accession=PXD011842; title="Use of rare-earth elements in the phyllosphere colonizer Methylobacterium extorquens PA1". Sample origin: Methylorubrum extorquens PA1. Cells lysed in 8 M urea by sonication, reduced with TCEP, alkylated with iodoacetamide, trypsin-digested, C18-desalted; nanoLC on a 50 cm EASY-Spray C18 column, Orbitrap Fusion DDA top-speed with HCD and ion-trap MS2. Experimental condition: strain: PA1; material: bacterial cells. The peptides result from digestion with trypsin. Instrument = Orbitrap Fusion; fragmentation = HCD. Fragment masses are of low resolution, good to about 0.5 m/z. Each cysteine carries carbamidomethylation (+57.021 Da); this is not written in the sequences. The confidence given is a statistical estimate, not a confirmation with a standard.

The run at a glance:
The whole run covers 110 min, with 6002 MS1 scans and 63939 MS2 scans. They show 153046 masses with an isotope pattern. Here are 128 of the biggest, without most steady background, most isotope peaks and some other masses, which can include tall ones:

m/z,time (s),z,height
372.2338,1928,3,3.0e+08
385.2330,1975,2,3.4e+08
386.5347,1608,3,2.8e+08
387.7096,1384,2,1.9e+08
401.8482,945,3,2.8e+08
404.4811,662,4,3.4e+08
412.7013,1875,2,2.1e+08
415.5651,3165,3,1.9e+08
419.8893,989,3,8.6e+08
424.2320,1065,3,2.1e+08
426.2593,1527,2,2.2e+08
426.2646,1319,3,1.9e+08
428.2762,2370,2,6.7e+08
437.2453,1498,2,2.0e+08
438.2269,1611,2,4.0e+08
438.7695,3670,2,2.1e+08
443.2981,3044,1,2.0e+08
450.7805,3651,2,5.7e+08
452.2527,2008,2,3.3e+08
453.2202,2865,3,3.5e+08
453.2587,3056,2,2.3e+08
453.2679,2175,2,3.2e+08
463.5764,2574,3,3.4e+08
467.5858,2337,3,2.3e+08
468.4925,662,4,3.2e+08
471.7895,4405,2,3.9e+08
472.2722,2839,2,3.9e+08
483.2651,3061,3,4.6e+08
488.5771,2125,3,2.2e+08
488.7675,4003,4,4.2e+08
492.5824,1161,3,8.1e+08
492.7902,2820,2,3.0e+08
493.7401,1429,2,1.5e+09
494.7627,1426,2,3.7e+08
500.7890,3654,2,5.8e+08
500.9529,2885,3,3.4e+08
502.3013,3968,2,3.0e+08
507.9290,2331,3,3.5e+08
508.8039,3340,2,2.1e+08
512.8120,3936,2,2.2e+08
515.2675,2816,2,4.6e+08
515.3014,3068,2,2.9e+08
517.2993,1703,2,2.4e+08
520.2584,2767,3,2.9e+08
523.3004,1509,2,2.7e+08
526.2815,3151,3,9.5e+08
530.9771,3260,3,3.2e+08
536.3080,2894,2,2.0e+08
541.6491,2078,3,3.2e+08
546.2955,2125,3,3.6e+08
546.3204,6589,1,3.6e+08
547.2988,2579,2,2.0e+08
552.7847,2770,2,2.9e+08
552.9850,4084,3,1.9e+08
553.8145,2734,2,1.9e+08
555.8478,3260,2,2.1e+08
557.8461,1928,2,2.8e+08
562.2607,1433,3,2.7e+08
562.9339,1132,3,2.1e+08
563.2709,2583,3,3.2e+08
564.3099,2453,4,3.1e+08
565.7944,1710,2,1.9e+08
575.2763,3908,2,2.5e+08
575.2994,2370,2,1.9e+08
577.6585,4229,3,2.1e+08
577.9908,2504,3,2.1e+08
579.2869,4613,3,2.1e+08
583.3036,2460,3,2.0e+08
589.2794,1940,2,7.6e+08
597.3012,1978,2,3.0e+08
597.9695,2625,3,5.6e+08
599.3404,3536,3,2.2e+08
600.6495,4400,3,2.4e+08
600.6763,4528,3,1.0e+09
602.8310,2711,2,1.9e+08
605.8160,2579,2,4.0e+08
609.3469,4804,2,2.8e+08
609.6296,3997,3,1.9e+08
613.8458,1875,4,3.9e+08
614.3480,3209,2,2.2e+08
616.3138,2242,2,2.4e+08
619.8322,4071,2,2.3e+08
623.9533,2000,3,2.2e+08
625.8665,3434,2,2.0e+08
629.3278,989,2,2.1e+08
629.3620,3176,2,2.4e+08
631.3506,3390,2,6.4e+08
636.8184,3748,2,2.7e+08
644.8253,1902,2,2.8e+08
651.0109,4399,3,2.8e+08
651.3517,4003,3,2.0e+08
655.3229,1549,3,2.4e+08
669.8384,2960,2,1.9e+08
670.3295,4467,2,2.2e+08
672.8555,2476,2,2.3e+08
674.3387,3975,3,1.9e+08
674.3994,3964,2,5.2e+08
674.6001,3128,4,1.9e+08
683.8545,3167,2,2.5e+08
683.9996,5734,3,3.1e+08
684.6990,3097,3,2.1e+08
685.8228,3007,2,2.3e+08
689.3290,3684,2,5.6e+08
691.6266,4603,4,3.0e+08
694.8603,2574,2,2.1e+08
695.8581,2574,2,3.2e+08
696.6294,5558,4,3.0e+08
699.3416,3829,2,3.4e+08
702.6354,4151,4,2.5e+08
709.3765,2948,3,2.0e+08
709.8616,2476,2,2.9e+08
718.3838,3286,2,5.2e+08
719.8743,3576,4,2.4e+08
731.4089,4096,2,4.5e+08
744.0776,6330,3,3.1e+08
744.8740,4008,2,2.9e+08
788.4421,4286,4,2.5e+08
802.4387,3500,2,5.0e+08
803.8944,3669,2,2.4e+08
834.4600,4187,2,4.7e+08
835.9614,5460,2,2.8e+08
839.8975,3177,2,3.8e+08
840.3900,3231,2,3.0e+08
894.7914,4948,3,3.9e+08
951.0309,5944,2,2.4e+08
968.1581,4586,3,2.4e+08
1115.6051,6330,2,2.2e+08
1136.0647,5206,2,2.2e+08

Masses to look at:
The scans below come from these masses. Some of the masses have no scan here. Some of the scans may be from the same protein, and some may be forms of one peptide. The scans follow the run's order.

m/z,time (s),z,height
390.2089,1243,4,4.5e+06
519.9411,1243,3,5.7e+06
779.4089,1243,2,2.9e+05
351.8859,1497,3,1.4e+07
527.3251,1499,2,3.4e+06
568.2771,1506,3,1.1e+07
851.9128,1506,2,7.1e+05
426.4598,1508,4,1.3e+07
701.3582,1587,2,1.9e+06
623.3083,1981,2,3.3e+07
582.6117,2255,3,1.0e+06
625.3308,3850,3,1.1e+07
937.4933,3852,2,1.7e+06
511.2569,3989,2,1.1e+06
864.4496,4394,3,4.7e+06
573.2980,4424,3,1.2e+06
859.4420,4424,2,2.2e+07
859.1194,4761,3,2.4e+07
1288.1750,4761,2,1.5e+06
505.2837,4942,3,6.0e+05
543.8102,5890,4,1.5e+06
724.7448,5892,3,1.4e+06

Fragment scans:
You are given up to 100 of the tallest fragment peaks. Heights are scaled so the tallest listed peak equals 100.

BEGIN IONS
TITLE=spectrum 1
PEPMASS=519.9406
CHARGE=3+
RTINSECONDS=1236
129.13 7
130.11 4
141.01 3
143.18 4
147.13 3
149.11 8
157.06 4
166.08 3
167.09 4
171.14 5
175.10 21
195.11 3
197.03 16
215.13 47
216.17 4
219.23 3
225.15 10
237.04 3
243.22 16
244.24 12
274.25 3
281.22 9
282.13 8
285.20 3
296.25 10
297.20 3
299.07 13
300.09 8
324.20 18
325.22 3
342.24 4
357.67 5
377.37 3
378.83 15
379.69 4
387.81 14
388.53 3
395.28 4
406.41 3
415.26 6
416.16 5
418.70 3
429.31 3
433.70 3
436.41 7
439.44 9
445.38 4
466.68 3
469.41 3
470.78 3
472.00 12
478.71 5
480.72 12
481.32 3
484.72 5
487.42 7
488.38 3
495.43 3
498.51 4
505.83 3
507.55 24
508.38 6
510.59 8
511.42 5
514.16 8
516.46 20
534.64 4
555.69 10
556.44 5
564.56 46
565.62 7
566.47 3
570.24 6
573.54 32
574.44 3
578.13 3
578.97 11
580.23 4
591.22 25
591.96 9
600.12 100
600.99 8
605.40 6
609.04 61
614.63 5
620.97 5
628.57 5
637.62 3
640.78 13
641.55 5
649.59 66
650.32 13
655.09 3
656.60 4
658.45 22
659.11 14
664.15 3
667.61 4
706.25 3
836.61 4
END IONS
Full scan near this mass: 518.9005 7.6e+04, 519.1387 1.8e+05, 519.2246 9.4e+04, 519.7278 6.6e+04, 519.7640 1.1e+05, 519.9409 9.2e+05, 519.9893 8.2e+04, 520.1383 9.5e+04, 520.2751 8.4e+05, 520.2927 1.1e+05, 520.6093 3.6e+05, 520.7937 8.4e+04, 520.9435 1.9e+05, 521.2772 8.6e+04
Ranked matches:
1. ELVANAADATDRRR	99%
Source protein: Chaperone protein HtpG (htpG, A9W1H7, Methylorubrum extorquens)
Matched peaks: y1 = 175.10; y3 = 487.42; y6^2+ = 387.81; y8^2+ = 480.72; y9^2+ = 516.46; y10^2+ = 573.54; y11^2+ = 609.04; y12^2+ = 658.45; y12^3+ = 439.44; b2 = 243.22; b3 = 342.24; b2-18 = 225.15; b3-18 = 324.20; a2 = 215.13; y3 isotope = 488.38

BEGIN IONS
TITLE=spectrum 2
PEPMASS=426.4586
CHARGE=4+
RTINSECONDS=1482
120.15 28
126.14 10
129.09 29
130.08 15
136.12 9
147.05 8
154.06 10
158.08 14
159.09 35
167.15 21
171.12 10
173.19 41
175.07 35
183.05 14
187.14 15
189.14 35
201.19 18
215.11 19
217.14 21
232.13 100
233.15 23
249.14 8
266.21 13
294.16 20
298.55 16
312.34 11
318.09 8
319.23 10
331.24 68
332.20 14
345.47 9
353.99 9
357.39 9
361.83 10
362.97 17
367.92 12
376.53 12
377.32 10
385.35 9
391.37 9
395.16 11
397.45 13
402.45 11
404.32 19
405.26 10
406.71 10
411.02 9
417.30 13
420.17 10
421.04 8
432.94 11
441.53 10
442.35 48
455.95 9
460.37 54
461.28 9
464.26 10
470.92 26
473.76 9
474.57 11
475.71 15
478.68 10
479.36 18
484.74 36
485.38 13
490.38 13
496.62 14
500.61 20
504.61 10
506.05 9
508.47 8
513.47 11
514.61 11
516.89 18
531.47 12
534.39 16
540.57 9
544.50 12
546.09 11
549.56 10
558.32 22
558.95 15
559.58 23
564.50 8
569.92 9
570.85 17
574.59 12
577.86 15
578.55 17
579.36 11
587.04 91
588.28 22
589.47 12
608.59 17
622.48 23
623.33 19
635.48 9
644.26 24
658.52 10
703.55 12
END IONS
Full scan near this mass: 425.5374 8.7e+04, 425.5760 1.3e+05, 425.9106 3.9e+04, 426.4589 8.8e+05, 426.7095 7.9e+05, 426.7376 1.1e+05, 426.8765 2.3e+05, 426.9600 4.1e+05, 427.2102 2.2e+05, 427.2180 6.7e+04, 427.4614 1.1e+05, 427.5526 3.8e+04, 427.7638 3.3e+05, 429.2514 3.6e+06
Ranked matches:
1. SETVERHEFGAEVGR	99%
Source protein: Chaperone protein HtpG (htpG, A9W1H7, Methylorubrum extorquens)
Matched peaks: y1 = 175.07; y2 = 232.13; y3 = 331.24; y4 = 460.37; y6 = 588.28; y8^2+ = 432.94; b2 = 217.14; b3 = 318.09; b4 = 417.30; b7^2+ = 420.17; b8^2+ = 484.74; b9^2+ = 558.32; b10^2+ = 587.04; b11^2+ = 622.48; a2 = 189.14; F immonium = 120.15; y4 isotope = 461.28

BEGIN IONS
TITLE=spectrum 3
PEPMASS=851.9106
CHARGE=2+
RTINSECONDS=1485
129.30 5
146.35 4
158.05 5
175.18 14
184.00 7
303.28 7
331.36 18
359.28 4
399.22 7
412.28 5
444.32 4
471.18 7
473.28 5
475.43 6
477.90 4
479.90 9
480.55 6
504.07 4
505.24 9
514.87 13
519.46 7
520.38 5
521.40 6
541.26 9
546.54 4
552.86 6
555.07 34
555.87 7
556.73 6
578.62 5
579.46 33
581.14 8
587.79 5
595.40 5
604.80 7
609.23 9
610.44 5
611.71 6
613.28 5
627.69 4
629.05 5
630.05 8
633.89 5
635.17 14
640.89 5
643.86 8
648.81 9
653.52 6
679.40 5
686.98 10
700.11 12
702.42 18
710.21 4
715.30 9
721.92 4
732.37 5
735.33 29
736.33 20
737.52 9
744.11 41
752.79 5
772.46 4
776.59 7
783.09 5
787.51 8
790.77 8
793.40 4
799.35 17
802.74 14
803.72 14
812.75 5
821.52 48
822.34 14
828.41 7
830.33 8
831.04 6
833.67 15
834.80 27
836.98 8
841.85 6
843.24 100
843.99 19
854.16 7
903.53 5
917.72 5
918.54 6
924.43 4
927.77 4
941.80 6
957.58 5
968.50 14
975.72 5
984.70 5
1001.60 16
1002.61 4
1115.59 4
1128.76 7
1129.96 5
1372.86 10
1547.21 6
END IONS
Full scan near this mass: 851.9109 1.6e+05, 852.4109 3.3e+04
Ranked matches:
1. SETVERHEFGAEVGR	99%
Source protein: Chaperone protein HtpG (htpG, A9W1H7, Methylorubrum extorquens)
Matched peaks: y1 = 175.18; y3 = 331.36; y7 = 735.33; y9 = 1001.60; y10^2+ = 579.46; y11^2+ = 643.86; y13^2+ = 744.11; b6 = 702.42; b8 = 968.50; b9 = 1115.59; b12 = 1372.86; b12^2+ = 686.98; y11-18^2+ = 635.17; b4-18 = 399.22; b7-18 = 821.52; precursor-18^2+ = 843.24; b7-18 isotope = 822.34; y9 isotope = 1002.61

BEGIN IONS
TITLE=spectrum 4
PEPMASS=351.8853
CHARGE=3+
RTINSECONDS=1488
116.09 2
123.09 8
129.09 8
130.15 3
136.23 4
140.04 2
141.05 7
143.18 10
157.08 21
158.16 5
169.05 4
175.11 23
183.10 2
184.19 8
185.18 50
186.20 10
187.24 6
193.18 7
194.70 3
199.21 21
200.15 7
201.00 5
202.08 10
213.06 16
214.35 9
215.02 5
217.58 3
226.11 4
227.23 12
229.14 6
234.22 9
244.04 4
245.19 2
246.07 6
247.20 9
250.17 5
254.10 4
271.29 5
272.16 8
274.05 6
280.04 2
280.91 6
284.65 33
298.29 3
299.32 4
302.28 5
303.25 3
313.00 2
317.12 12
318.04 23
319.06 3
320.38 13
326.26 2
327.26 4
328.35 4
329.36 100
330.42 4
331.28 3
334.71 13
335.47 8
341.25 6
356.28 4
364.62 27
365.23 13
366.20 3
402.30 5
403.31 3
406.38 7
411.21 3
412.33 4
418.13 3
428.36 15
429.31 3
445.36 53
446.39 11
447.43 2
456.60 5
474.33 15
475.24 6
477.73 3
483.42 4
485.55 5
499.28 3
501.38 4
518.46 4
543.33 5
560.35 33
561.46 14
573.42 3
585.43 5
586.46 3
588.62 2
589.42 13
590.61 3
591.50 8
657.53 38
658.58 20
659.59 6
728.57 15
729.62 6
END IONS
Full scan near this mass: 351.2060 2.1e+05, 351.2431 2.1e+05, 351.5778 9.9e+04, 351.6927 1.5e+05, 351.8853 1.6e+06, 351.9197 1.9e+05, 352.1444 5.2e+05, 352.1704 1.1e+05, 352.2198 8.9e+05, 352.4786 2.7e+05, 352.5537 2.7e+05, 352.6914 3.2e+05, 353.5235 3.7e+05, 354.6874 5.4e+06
Ranked matches:
1. VLIAPDKAAR	99%
Source protein: Chaperone protein HtpG (htpG, A9W1H7, Methylorubrum extorquens)
Matched peaks: y1 = 175.11; y3 = 317.12; y4 = 445.36; y5 = 560.35; y6 = 657.53; y6^2+ = 329.36; y7 = 728.57; y7^2+ = 364.62; b2 = 213.06; b3 = 326.26; y1-18 = 157.08; y4-17 = 428.36; y6-18^2+ = 320.38; a2 = 185.18; y4-17 isotope = 429.31; y4 isotope = 446.39; y5 isotope = 561.46; y6 isotope = 658.58; y7 isotope = 729.62

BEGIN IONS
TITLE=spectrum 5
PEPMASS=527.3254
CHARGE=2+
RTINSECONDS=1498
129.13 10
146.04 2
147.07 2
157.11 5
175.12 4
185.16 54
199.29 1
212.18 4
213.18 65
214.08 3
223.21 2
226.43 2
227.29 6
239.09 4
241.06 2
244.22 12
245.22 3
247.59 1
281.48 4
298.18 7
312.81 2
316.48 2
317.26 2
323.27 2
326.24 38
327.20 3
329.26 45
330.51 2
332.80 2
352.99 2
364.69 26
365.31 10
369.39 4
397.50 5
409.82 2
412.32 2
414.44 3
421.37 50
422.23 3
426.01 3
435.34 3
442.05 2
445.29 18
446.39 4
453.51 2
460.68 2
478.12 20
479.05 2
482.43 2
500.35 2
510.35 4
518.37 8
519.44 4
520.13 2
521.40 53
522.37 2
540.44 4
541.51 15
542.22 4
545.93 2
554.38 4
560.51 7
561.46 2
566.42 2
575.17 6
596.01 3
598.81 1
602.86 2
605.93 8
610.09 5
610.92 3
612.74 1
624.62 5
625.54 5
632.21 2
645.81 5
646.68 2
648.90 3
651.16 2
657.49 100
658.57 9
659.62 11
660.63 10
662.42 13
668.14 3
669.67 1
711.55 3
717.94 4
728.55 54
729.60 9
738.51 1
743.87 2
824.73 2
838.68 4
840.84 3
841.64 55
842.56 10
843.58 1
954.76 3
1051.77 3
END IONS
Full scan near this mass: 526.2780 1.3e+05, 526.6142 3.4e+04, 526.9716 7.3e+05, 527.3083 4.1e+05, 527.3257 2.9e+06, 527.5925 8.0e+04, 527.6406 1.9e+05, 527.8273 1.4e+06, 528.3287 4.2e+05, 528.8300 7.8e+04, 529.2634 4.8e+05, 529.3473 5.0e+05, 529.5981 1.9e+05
Same neutral mass as scan 4, in a different charge state and at about the same time. Shared peaks include that scan's y1, y3, y4, y5, y6, y6^2+, y7 and y7^2+.
Ranked matches:
1. VLIAPDKAAR	99%
Source protein: Chaperone protein HtpG (htpG, A9W1H7, Methylorubrum extorquens)
Matched peaks: y1 = 175.12; y3 = 317.26; y4 = 445.29; y5 = 560.51; y6 = 657.49; y6^2+ = 329.26; y7 = 728.55; y7^2+ = 364.69; y8 = 841.64; y8^2+ = 421.37; y9 = 954.76; y9^2+ = 478.12; b2 = 213.18; b3 = 326.24; b4 = 397.50; y7-17 = 711.55; a2 = 185.16; precursor-18^2+ = 518.37; y4 isotope = 446.39; y5 isotope = 561.46; y6 isotope = 658.57; y7 isotope = 729.60; y8 isotope = 842.56

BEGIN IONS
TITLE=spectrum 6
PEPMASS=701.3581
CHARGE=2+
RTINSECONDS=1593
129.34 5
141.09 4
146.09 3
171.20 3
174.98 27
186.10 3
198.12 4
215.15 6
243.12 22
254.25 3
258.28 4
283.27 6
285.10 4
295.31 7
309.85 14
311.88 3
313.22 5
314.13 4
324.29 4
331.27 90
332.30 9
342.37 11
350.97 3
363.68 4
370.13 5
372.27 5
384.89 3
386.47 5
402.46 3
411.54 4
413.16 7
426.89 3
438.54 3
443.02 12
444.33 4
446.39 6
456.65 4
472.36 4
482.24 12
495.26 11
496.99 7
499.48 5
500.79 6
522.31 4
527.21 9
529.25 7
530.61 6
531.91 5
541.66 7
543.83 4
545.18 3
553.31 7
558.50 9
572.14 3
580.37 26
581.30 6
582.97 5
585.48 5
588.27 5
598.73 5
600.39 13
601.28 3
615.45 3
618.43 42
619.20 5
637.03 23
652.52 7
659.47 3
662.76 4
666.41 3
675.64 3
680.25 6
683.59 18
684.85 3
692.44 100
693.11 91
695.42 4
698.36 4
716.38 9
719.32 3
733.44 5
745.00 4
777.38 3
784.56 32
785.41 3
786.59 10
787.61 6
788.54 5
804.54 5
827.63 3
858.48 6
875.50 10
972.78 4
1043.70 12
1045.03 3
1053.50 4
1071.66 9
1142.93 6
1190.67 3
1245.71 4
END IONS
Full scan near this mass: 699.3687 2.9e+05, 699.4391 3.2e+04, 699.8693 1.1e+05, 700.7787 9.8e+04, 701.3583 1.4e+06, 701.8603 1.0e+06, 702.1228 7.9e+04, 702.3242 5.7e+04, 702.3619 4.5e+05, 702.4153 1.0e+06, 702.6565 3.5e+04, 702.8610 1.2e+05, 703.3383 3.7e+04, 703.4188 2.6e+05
Against scan 1, this peptide measures about 156.10 Da lighter. Recurring here: scan 1's b2, b3 and y1. Moved by the same mass, divided by the ion's charge: that scan's y3 to 331.27 (y2 here), y10^2+ to 495.26 (y9^2+ here).
Ranked matches:
1. ELVANAADATDRR	99%
Source protein: Chaperone protein HtpG (htpG, A9W1H7, Methylorubrum extorquens)
Matched peaks: y1 = 174.98; y2 = 331.27; y3 = 446.39; y5 = 618.43; y6 = 733.44; y7 = 804.54; y8 = 875.50; y9^2+ = 495.26; y12^2+ = 637.03; b2 = 243.12; b3 = 342.37; b4 = 413.16; b5 = 527.21; b8 = 784.56; b11 = 1071.66; y2-18 = 313.22; y5-18 = 600.39; y6-17 = 716.38; y7-18 = 786.59; y8-17 = 858.48; b3-18 = 324.29; b11-18 = 1053.50; a2 = 215.15; b6-18 or y11^2+ = 580.37; a11 or y10-17 = 1043.70; precursor-18^2+ = 692.44; b8 isotope = 785.41; y7-18 isotope = 787.61

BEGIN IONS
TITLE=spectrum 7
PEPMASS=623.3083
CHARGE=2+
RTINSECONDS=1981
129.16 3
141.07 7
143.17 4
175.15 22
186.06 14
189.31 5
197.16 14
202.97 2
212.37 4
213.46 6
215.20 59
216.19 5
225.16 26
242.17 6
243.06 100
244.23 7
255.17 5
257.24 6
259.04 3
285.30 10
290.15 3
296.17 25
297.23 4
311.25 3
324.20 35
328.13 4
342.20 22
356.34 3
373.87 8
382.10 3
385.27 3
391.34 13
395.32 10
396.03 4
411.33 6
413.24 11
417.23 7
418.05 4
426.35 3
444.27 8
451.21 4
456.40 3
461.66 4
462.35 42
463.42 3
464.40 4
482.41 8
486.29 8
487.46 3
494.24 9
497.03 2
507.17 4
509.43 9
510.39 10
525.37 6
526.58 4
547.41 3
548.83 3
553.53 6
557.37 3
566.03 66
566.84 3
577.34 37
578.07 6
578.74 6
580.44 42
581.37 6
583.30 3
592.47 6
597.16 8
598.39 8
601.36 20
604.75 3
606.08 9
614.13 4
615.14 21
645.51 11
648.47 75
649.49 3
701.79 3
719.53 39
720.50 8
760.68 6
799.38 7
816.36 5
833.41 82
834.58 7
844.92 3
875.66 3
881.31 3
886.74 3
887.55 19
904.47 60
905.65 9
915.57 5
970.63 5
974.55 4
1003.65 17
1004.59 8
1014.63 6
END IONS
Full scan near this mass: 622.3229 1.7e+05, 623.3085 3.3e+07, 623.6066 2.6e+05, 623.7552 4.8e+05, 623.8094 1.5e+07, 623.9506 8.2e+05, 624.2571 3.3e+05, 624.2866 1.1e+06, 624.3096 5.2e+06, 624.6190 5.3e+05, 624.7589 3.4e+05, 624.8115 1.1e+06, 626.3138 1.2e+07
Against scan 6, the neutral mass is about 156.10 Da lighter. Shared peaks include that scan's b2, b3, b4 and y1. Moved by the same mass: scan 6's y3 to 290.15 (y2 here), y5 to 462.35 (y4 here), y6 to 577.34 (y5 here), y7 to 648.47 (y6 here), y8 to 719.53 (y7 here).
Ranked matches:
1. ELVANAADATDR	99%
Source protein: Chaperone protein HtpG (htpG, A9W1H7, Methylorubrum extorquens)
Matched peaks: y1 = 175.15; y2 = 290.15; y3 = 391.34; y4 = 462.35; y5 = 577.34; y6 = 648.47; y7 = 719.53; y8 = 833.41; y9 = 904.47; y10 = 1003.65; b2 = 243.06; b3 = 342.20; b4 = 413.24; b6 = 598.39; y9-17 = 887.55; b2-18 = 225.16; b3-18 = 324.20; b4-18 = 395.32; b5-18 = 509.43; b5-17 = 510.39; b6-18 = 580.44; a2 = 215.20; a4 = 385.27; y4 isotope = 463.42; y6 isotope = 649.49; y7 isotope = 720.50; y8 isotope = 834.58; y9 isotope = 905.65; y10 isotope = 1004.59

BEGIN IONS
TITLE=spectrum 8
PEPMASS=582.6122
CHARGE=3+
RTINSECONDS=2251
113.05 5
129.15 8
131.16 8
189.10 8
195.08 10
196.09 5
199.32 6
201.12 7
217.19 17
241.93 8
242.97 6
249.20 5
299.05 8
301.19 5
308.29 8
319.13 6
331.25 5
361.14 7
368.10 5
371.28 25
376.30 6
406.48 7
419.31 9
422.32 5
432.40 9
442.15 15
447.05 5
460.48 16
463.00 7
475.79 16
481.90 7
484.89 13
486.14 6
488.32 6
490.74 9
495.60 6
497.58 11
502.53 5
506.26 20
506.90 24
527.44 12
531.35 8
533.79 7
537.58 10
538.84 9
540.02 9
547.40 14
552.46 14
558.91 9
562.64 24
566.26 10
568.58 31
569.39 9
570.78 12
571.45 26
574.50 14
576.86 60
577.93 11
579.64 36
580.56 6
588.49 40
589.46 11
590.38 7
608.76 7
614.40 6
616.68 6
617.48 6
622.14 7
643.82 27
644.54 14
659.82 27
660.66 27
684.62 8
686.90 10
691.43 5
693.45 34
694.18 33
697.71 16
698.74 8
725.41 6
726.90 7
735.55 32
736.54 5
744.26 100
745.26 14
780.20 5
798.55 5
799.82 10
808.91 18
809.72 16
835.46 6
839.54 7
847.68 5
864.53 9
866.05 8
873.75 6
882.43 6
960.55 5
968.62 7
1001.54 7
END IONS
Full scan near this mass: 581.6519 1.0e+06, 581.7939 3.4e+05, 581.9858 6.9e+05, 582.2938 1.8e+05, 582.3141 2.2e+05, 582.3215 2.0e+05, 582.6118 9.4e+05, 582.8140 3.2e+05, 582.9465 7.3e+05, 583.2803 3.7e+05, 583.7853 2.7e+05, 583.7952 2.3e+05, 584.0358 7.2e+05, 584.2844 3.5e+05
Against scan 3, the neutral mass is about 43.01 Da heavier. Recurring here: that scan's y3, y7, y9, y10^2+ and y13^2+.
Ranked matches:
1. [+43.0058]-SETVERHEFGAEVGR	85%
Source protein: Chaperone protein HtpG (htpG, A9W1H7, Methylorubrum extorquens)
Matched peaks: y3 = 331.25; y5 = 531.35; y6 = 588.49; y7 = 735.55; y8 = 864.53; y9 = 1001.54; y10^2+ = 579.64; y12^2+ = 693.45; y13^2+ = 744.26; b1 = 131.16; b7 = 882.43; b7^2+ = 442.15; b8-18^2+ = 497.58; y4 or b4 = 460.48; b11^2+ or y11^2+ = 643.82; precursor-18^3+ = 576.86; y7 isotope = 736.54

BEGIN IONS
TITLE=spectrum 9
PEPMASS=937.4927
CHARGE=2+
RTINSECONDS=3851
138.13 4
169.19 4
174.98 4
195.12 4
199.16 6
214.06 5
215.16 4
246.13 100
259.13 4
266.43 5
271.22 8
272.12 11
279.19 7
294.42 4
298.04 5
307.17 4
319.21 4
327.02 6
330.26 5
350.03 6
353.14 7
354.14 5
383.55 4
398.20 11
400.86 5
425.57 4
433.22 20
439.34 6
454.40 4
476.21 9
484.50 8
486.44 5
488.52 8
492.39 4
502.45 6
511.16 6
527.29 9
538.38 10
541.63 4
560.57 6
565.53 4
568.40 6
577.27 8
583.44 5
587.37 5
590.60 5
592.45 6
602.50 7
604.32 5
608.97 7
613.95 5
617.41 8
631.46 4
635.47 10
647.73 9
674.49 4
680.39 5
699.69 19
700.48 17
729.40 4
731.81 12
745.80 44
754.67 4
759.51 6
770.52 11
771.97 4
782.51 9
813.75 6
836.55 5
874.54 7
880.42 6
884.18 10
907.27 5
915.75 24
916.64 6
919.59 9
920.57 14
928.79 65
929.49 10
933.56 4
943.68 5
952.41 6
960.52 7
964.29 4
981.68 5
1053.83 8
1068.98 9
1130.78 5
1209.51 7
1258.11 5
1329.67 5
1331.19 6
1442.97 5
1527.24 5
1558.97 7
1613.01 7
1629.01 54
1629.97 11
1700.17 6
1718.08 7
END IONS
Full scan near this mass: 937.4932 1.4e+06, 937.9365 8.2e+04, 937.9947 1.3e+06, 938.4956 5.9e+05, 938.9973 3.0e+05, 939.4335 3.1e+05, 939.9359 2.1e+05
Ranked matches:
1. RFEALTNEALALPSDAR	95%
Source protein: Chaperone protein HtpG (htpG, A9W1H7, Methylorubrum extorquens)
Matched peaks: y1 = 174.98; y2 = 246.13; y7 = 729.40; b3 = 433.22; b5 = 617.41; b12 = 1329.67; b15 = 1629.01; y5-18 = 527.29; a4 = 476.21; precursor-18^2+ = 928.79; b15 isotope = 1629.97

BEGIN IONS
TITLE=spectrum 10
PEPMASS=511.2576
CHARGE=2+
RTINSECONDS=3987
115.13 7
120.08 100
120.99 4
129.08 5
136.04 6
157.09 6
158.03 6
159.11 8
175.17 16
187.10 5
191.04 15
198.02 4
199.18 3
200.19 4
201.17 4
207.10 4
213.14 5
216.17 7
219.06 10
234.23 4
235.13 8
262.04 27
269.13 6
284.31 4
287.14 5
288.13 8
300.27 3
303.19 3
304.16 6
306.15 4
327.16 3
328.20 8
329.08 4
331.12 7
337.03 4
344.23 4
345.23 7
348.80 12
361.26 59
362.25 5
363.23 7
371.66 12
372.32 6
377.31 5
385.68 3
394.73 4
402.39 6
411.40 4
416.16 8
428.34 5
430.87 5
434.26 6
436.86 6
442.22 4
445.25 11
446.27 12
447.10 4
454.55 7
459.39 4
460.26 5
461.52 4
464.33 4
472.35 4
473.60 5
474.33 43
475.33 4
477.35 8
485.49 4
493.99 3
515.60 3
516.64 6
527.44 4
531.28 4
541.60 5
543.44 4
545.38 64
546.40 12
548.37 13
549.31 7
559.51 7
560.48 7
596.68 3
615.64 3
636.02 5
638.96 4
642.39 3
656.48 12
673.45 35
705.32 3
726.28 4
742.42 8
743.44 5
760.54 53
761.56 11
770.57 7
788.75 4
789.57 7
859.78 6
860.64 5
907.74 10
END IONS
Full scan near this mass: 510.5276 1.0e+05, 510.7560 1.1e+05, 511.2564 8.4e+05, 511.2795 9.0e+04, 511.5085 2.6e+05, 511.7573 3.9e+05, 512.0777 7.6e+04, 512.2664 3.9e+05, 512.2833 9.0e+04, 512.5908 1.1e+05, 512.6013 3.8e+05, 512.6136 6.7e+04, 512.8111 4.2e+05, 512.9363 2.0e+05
Ranked matches:
1. [+43.0058]-AFSQALGER	85%
Source protein: Chaperone protein HtpG (htpG, A9W1H7, Methylorubrum extorquens)
Matched peaks: y1 = 175.17; y2 = 304.16; y3 = 361.26; y4 = 474.33; y5 = 545.38; y6 = 673.45; y7 = 760.54; y8 = 907.74; b1 = 115.13; b2 = 262.04; b4 = 477.35; b5 = 548.37; y6-17 = 656.48; y7-18 = 742.42; y8-18^2+ = 445.25; b3-18 = 331.12; b4-17 = 460.26; b5-17 = 531.28; a2 = 234.23; F immonium = 120.08; y3 isotope = 362.25; y4 isotope = 475.33; y5 isotope = 546.40; y7 isotope = 761.56

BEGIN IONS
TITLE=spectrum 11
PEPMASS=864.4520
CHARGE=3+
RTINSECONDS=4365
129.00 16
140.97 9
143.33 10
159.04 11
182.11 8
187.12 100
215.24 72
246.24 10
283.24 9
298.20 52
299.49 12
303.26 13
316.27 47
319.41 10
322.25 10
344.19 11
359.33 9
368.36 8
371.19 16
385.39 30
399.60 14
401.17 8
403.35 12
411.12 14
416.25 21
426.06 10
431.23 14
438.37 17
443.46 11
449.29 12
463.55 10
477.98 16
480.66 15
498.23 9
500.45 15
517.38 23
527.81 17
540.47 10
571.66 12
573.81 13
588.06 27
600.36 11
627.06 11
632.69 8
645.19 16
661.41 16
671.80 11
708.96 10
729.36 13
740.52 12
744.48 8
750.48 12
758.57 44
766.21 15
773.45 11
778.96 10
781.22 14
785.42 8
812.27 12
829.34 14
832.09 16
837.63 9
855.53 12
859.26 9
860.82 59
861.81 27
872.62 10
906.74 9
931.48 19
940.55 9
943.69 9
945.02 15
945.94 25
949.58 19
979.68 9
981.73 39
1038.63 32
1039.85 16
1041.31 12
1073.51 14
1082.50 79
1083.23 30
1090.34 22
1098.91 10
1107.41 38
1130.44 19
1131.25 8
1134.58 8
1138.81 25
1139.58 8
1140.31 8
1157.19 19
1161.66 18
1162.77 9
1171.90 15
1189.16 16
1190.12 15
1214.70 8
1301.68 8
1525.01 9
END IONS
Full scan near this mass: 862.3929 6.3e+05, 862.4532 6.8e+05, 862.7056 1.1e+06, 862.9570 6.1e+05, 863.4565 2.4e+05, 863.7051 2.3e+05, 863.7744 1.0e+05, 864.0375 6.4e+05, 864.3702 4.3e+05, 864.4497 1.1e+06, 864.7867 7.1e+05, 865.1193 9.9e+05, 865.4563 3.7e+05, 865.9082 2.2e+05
Ranked matches:
1. TLTISDAGIGM[+15.9949]SKEDLAQNLGTIAR	99%
Source protein: Chaperone protein HtpG (htpG, A9W1H7, Methylorubrum extorquens)
Matched peaks: y2 = 246.24; y3 = 359.33; y5 = 517.38; y7 = 744.48; y9 = 943.69; y11 = 1171.90; y14^2+ = 758.57; y15^2+ = 832.09; y18^2+ = 945.94; y21^2+ = 1082.50; y22^2+ = 1138.81; y23^2+ = 1189.16; b2 = 215.24; b3 = 316.27; b19^2+ = 981.73; b3-18 = 298.20; a2 = 187.12; y16^2+ or b17^2+ = 860.82; y8 or b9 = 872.62

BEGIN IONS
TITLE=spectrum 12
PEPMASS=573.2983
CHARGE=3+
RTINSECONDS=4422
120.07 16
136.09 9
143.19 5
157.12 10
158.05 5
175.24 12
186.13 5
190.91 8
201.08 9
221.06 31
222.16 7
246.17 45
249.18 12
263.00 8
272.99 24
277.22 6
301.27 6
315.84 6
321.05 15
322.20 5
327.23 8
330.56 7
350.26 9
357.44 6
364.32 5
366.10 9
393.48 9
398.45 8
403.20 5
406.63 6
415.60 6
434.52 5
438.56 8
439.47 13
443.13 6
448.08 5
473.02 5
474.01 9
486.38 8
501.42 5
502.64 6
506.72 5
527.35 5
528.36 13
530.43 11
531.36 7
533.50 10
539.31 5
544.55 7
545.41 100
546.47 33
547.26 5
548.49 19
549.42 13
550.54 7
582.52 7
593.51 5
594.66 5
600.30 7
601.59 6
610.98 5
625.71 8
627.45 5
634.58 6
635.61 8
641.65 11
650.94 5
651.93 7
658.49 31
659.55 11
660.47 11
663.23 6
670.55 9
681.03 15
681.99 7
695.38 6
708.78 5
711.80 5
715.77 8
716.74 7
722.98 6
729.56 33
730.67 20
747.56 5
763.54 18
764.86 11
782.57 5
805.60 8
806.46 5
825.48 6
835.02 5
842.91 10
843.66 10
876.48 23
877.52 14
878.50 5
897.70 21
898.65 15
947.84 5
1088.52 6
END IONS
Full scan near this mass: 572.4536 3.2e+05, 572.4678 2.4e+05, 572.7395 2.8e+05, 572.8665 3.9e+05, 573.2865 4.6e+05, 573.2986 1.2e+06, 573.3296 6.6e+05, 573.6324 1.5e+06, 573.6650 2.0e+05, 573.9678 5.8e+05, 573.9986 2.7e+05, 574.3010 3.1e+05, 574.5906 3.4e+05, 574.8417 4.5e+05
Against scan 9, this peptide measures about 156.10 Da lighter. Shared peaks include that scan's y1, y2 and y7. Shifted by that mass: scan 9's b3 to 277.22 (b2 here).
Ranked matches:
1. FEALTNEALALPSDAR	99%
Source protein: Chaperone protein HtpG (htpG, A9W1H7, Methylorubrum extorquens)
Matched peaks: y1 = 175.24; y2 = 246.17; y5 = 545.41; y6 = 658.49; y7 = 729.56; b2 = 277.22; b7 = 805.60; b8 = 876.48; y1-18 = 157.12; y5-18 = 527.35; y5-17 = 528.36; b13-18^2+ = 670.55; b15-18^2+ = 763.54; a2 = 249.18; y5 isotope = 546.47; y6 isotope = 659.55; y7 isotope = 730.67; b7 isotope = 806.46; b8 isotope = 877.52

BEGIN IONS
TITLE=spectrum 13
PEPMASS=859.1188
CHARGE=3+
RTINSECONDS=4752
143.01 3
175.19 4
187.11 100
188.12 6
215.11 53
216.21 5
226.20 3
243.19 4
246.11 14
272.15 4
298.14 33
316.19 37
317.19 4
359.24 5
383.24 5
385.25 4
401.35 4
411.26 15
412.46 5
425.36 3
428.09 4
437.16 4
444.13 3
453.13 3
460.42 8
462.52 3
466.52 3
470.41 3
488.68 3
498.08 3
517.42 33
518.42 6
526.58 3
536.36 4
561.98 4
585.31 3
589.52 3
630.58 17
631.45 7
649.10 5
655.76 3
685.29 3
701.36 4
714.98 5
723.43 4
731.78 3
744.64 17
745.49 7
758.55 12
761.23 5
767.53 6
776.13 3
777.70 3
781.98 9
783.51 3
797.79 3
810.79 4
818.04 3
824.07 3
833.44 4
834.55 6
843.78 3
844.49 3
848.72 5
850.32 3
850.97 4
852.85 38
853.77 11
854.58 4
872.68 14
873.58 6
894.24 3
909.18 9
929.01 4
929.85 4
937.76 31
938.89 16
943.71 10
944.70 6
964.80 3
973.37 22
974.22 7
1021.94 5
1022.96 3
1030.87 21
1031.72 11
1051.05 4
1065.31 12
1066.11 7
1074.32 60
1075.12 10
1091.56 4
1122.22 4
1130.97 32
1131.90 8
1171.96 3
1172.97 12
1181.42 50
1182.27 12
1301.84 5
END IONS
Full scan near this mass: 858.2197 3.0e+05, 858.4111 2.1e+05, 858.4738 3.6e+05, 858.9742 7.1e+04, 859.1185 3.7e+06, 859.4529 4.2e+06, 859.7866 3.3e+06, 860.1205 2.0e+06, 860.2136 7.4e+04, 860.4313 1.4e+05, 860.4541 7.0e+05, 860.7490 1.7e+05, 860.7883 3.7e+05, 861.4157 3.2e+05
Against scan 11, this peptide measures about 16.00 Da lighter. Shared peaks include scan 11's b2, b3, y2, y3, y5, y7, y9 and y14^2+. Moved by the same mass, divided by the ion's charge: scan 11's y15^2+ to 824.07, y18^2+ to 937.76, y21^2+ to 1074.32, y22^2+ to 1130.97, y23^2+ to 1181.42.
Ranked matches:
1. TLTISDAGIGMSKEDLAQNLGTIAR	99%
Source protein: Chaperone protein HtpG (htpG, A9W1H7, Methylorubrum extorquens)
Matched peaks: y1 = 175.19; y2 = 246.11; y3 = 359.24; y4 = 460.42; y5 = 517.42; y6 = 630.58; y7 = 744.64; y9 = 943.71; y13^2+ = 714.98; y14^2+ = 758.55; y15^2+ = 824.07; y17^2+ = 909.18; y18^2+ = 937.76; y19^2+ = 973.37; y20^2+ = 1030.87; y21^2+ = 1074.32; y22^2+ = 1130.97; y23^2+ = 1181.42; b2 = 215.11; b3 = 316.19; y21-18^2+ = 1065.31; y23-18^3+ = 781.98; b4-18 = 411.26; a2 = 187.11; y16^2+ or b17^2+ = 852.85; y8 or b9 = 872.68; b4-18 isotope = 412.46; y5 isotope = 518.42; y7 isotope = 745.49; y9 isotope = 944.70

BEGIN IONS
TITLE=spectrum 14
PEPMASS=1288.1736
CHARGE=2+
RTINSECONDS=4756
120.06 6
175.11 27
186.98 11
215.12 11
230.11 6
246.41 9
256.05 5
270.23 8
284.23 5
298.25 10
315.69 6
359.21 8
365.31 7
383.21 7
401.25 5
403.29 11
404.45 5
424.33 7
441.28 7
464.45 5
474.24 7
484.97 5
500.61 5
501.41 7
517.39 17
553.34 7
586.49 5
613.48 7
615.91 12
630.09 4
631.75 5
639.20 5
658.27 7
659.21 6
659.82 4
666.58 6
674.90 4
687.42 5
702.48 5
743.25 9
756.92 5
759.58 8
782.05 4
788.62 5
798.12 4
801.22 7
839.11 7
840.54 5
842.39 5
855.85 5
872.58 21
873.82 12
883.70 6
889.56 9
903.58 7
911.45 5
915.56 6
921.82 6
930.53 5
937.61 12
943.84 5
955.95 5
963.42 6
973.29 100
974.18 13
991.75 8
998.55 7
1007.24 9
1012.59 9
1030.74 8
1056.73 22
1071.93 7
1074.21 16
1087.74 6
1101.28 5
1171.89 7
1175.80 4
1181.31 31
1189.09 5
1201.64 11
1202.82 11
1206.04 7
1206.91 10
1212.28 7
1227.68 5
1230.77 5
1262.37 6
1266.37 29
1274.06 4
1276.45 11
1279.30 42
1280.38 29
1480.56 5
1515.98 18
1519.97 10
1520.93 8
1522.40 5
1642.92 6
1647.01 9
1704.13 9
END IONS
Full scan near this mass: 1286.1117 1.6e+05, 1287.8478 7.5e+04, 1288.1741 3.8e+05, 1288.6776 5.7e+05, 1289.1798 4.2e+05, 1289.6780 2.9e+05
The same neutral mass as scan 13, in a different charge state and at about the same time. The peaks in common include that scan's y2, y3, y5, y18^2+, y19^2+, y20^2+, y21^2+ and y23^2+.
Ranked matches:
1. TLTISDAGIGMSKEDLAQNLGTIAR	99%
Source protein: Chaperone protein HtpG (htpG, A9W1H7, Methylorubrum extorquens)
Matched peaks: y1 = 175.11; y2 = 246.41; y3 = 359.21; y5 = 517.39; y10 = 1056.73; y11 = 1171.89; y14 = 1515.98; y15 = 1647.01; y18^2+ = 937.61; y19^2+ = 973.29; y20^2+ = 1030.74; y21^2+ = 1074.21; y23^2+ = 1181.31; b2 = 215.12; b7 = 702.48; b8 = 759.58; b15 = 1519.97; b3-18 = 298.25; b10-18 = 911.45; a4 = 401.25; b9 or y8 = 872.58; y16 or b17 = 1704.13; precursor-18^2+ = 1279.30; b15 isotope = 1520.93

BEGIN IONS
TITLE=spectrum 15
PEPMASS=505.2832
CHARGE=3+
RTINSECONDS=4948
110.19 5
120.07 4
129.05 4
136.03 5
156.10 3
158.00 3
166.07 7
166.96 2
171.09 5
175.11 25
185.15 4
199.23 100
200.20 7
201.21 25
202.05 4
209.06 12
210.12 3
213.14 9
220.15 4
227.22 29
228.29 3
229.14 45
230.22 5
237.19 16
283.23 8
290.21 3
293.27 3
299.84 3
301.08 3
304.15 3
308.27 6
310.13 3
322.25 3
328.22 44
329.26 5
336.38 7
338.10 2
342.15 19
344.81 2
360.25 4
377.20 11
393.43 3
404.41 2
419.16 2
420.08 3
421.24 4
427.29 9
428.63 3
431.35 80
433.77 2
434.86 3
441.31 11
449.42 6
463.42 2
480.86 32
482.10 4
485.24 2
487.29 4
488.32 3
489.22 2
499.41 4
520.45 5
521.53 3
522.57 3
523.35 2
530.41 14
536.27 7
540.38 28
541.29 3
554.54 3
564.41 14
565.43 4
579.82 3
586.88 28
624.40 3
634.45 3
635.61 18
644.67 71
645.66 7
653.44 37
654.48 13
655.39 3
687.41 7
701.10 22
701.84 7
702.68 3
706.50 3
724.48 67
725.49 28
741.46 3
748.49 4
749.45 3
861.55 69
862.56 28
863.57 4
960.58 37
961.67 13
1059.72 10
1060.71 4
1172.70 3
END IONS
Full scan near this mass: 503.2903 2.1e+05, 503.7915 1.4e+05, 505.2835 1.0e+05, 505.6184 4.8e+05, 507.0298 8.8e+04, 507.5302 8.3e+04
Ranked matches:
1. LLDLVVHALYSDR	99%
Source protein: Chaperone protein HtpG (htpG, A9W1H7, Methylorubrum extorquens)
Matched peaks: y1 = 175.11; y2 = 290.21; y3 = 377.20; y4 = 540.38; y6 = 724.48; y8 = 960.58; y8^2+ = 480.86; y9 = 1059.72; y9^2+ = 530.41; y10 = 1172.70; y10^2+ = 586.88; y11^2+ = 644.67; y12^2+ = 701.10; b2 = 227.22; b3 = 342.15; b5 = 554.54; a2 = 199.23; a4 = 427.29; y7^2+ or b8^2+ = 431.35; y5 or b6 = 653.44; y7 or b8 = 861.55; H immonium = 110.19; Y immonium = 136.03; y4 isotope = 541.29; y6 isotope = 725.49; y8 isotope = 961.67; y9 isotope = 1060.71

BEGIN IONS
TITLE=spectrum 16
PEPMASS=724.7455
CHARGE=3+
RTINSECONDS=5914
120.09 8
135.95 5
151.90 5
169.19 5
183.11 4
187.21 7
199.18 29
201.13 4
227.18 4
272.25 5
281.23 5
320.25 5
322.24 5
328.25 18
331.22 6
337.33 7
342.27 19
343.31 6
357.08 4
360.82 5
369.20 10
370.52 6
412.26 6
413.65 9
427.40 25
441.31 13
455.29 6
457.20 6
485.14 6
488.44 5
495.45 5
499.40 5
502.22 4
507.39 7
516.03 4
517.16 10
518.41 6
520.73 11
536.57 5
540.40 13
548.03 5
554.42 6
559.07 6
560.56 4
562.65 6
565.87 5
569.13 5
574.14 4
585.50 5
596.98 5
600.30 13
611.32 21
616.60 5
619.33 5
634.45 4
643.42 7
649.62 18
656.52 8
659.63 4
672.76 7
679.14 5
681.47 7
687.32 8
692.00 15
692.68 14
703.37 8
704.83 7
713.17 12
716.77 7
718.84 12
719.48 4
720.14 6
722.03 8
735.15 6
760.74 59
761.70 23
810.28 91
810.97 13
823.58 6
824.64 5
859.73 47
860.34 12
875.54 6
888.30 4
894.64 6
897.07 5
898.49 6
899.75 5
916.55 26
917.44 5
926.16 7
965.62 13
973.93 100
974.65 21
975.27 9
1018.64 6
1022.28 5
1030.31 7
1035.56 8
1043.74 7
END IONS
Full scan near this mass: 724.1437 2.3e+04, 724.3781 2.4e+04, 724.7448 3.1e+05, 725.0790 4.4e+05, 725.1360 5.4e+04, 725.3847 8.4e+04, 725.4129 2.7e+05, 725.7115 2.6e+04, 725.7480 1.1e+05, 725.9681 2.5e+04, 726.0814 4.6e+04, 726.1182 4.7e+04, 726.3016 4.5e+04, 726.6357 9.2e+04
Relative to scan 15, this peptide measures about 658.39 Da heavier. Recurring here: that scan's b2, b3 and b5. Shifted by that mass, divided by the ion's charge: that scan's y3 to 1035.56 (y8 here), y8^2+ to 810.28 (y13^2+ here), y9^2+ to 859.73 (y14^2+ here), y11^2+ to 973.93 (y16^2+ here).
Ranked matches:
1. LLDLVVHALYSDREIFLR	99%
Source protein: Chaperone protein HtpG (htpG, A9W1H7, Methylorubrum extorquens)
Matched peaks: y8 = 1035.56; y9^2+ = 600.30; y11^2+ = 692.00; y12^2+ = 760.74; y13^2+ = 810.28; y13^3+ = 540.40; y14^2+ = 859.73; y15^3+ = 611.32; y16^2+ = 973.93; y16^3+ = 649.62; y17^3+ = 687.32; b2 = 227.18; b3 = 342.27; b4 = 455.29; b5 = 554.42; b9 = 974.65; a2 = 199.18; precursor-18^3+ = 718.84; F immonium = 120.09

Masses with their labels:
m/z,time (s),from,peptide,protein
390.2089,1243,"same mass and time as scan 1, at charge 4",ELVANAADATDRRR,htpG
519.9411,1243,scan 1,ELVANAADATDRRR,htpG
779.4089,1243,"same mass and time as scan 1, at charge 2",ELVANAADATDRRR,htpG
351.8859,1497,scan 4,VLIAPDKAAR,htpG
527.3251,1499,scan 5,VLIAPDKAAR,htpG
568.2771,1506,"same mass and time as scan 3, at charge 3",SETVERHEFGAEVGR,htpG
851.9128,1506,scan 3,SETVERHEFGAEVGR,htpG
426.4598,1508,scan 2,SETVERHEFGAEVGR,htpG
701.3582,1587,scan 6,ELVANAADATDRR,htpG
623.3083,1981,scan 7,ELVANAADATDR,htpG
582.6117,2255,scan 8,[+43.0058]-SETVERHEFGAEVGR,htpG
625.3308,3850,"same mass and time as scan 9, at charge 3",RFEALTNEALALPSDAR,htpG
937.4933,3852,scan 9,RFEALTNEALALPSDAR,htpG
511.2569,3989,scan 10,[+43.0058]-AFSQALGER,htpG
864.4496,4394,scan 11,TLTISDAGIGM[+15.9949]SKEDLAQNLGTIAR,htpG
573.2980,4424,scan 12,FEALTNEALALPSDAR,htpG
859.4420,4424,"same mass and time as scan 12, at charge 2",FEALTNEALALPSDAR,htpG
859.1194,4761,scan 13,TLTISDAGIGMSKEDLAQNLGTIAR,htpG
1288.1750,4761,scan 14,TLTISDAGIGMSKEDLAQNLGTIAR,htpG
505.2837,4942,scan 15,LLDLVVHALYSDR,htpG
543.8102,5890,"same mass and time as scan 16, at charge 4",LLDLVVHALYSDREIFLR,htpG
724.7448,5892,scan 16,LLDLVVHALYSDREIFLR,htpG

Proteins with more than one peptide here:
- Scans 1, 2, 3, 4, 5, 6, 7, 8, 9, 10, 11, 12, 13, 14, 15 and 16: 11 peptides of Chaperone protein HtpG (htpG, A9W1H7, Methylorubrum extorquens). These scans cover residues 2-99 and 104-112 of its 626 residues.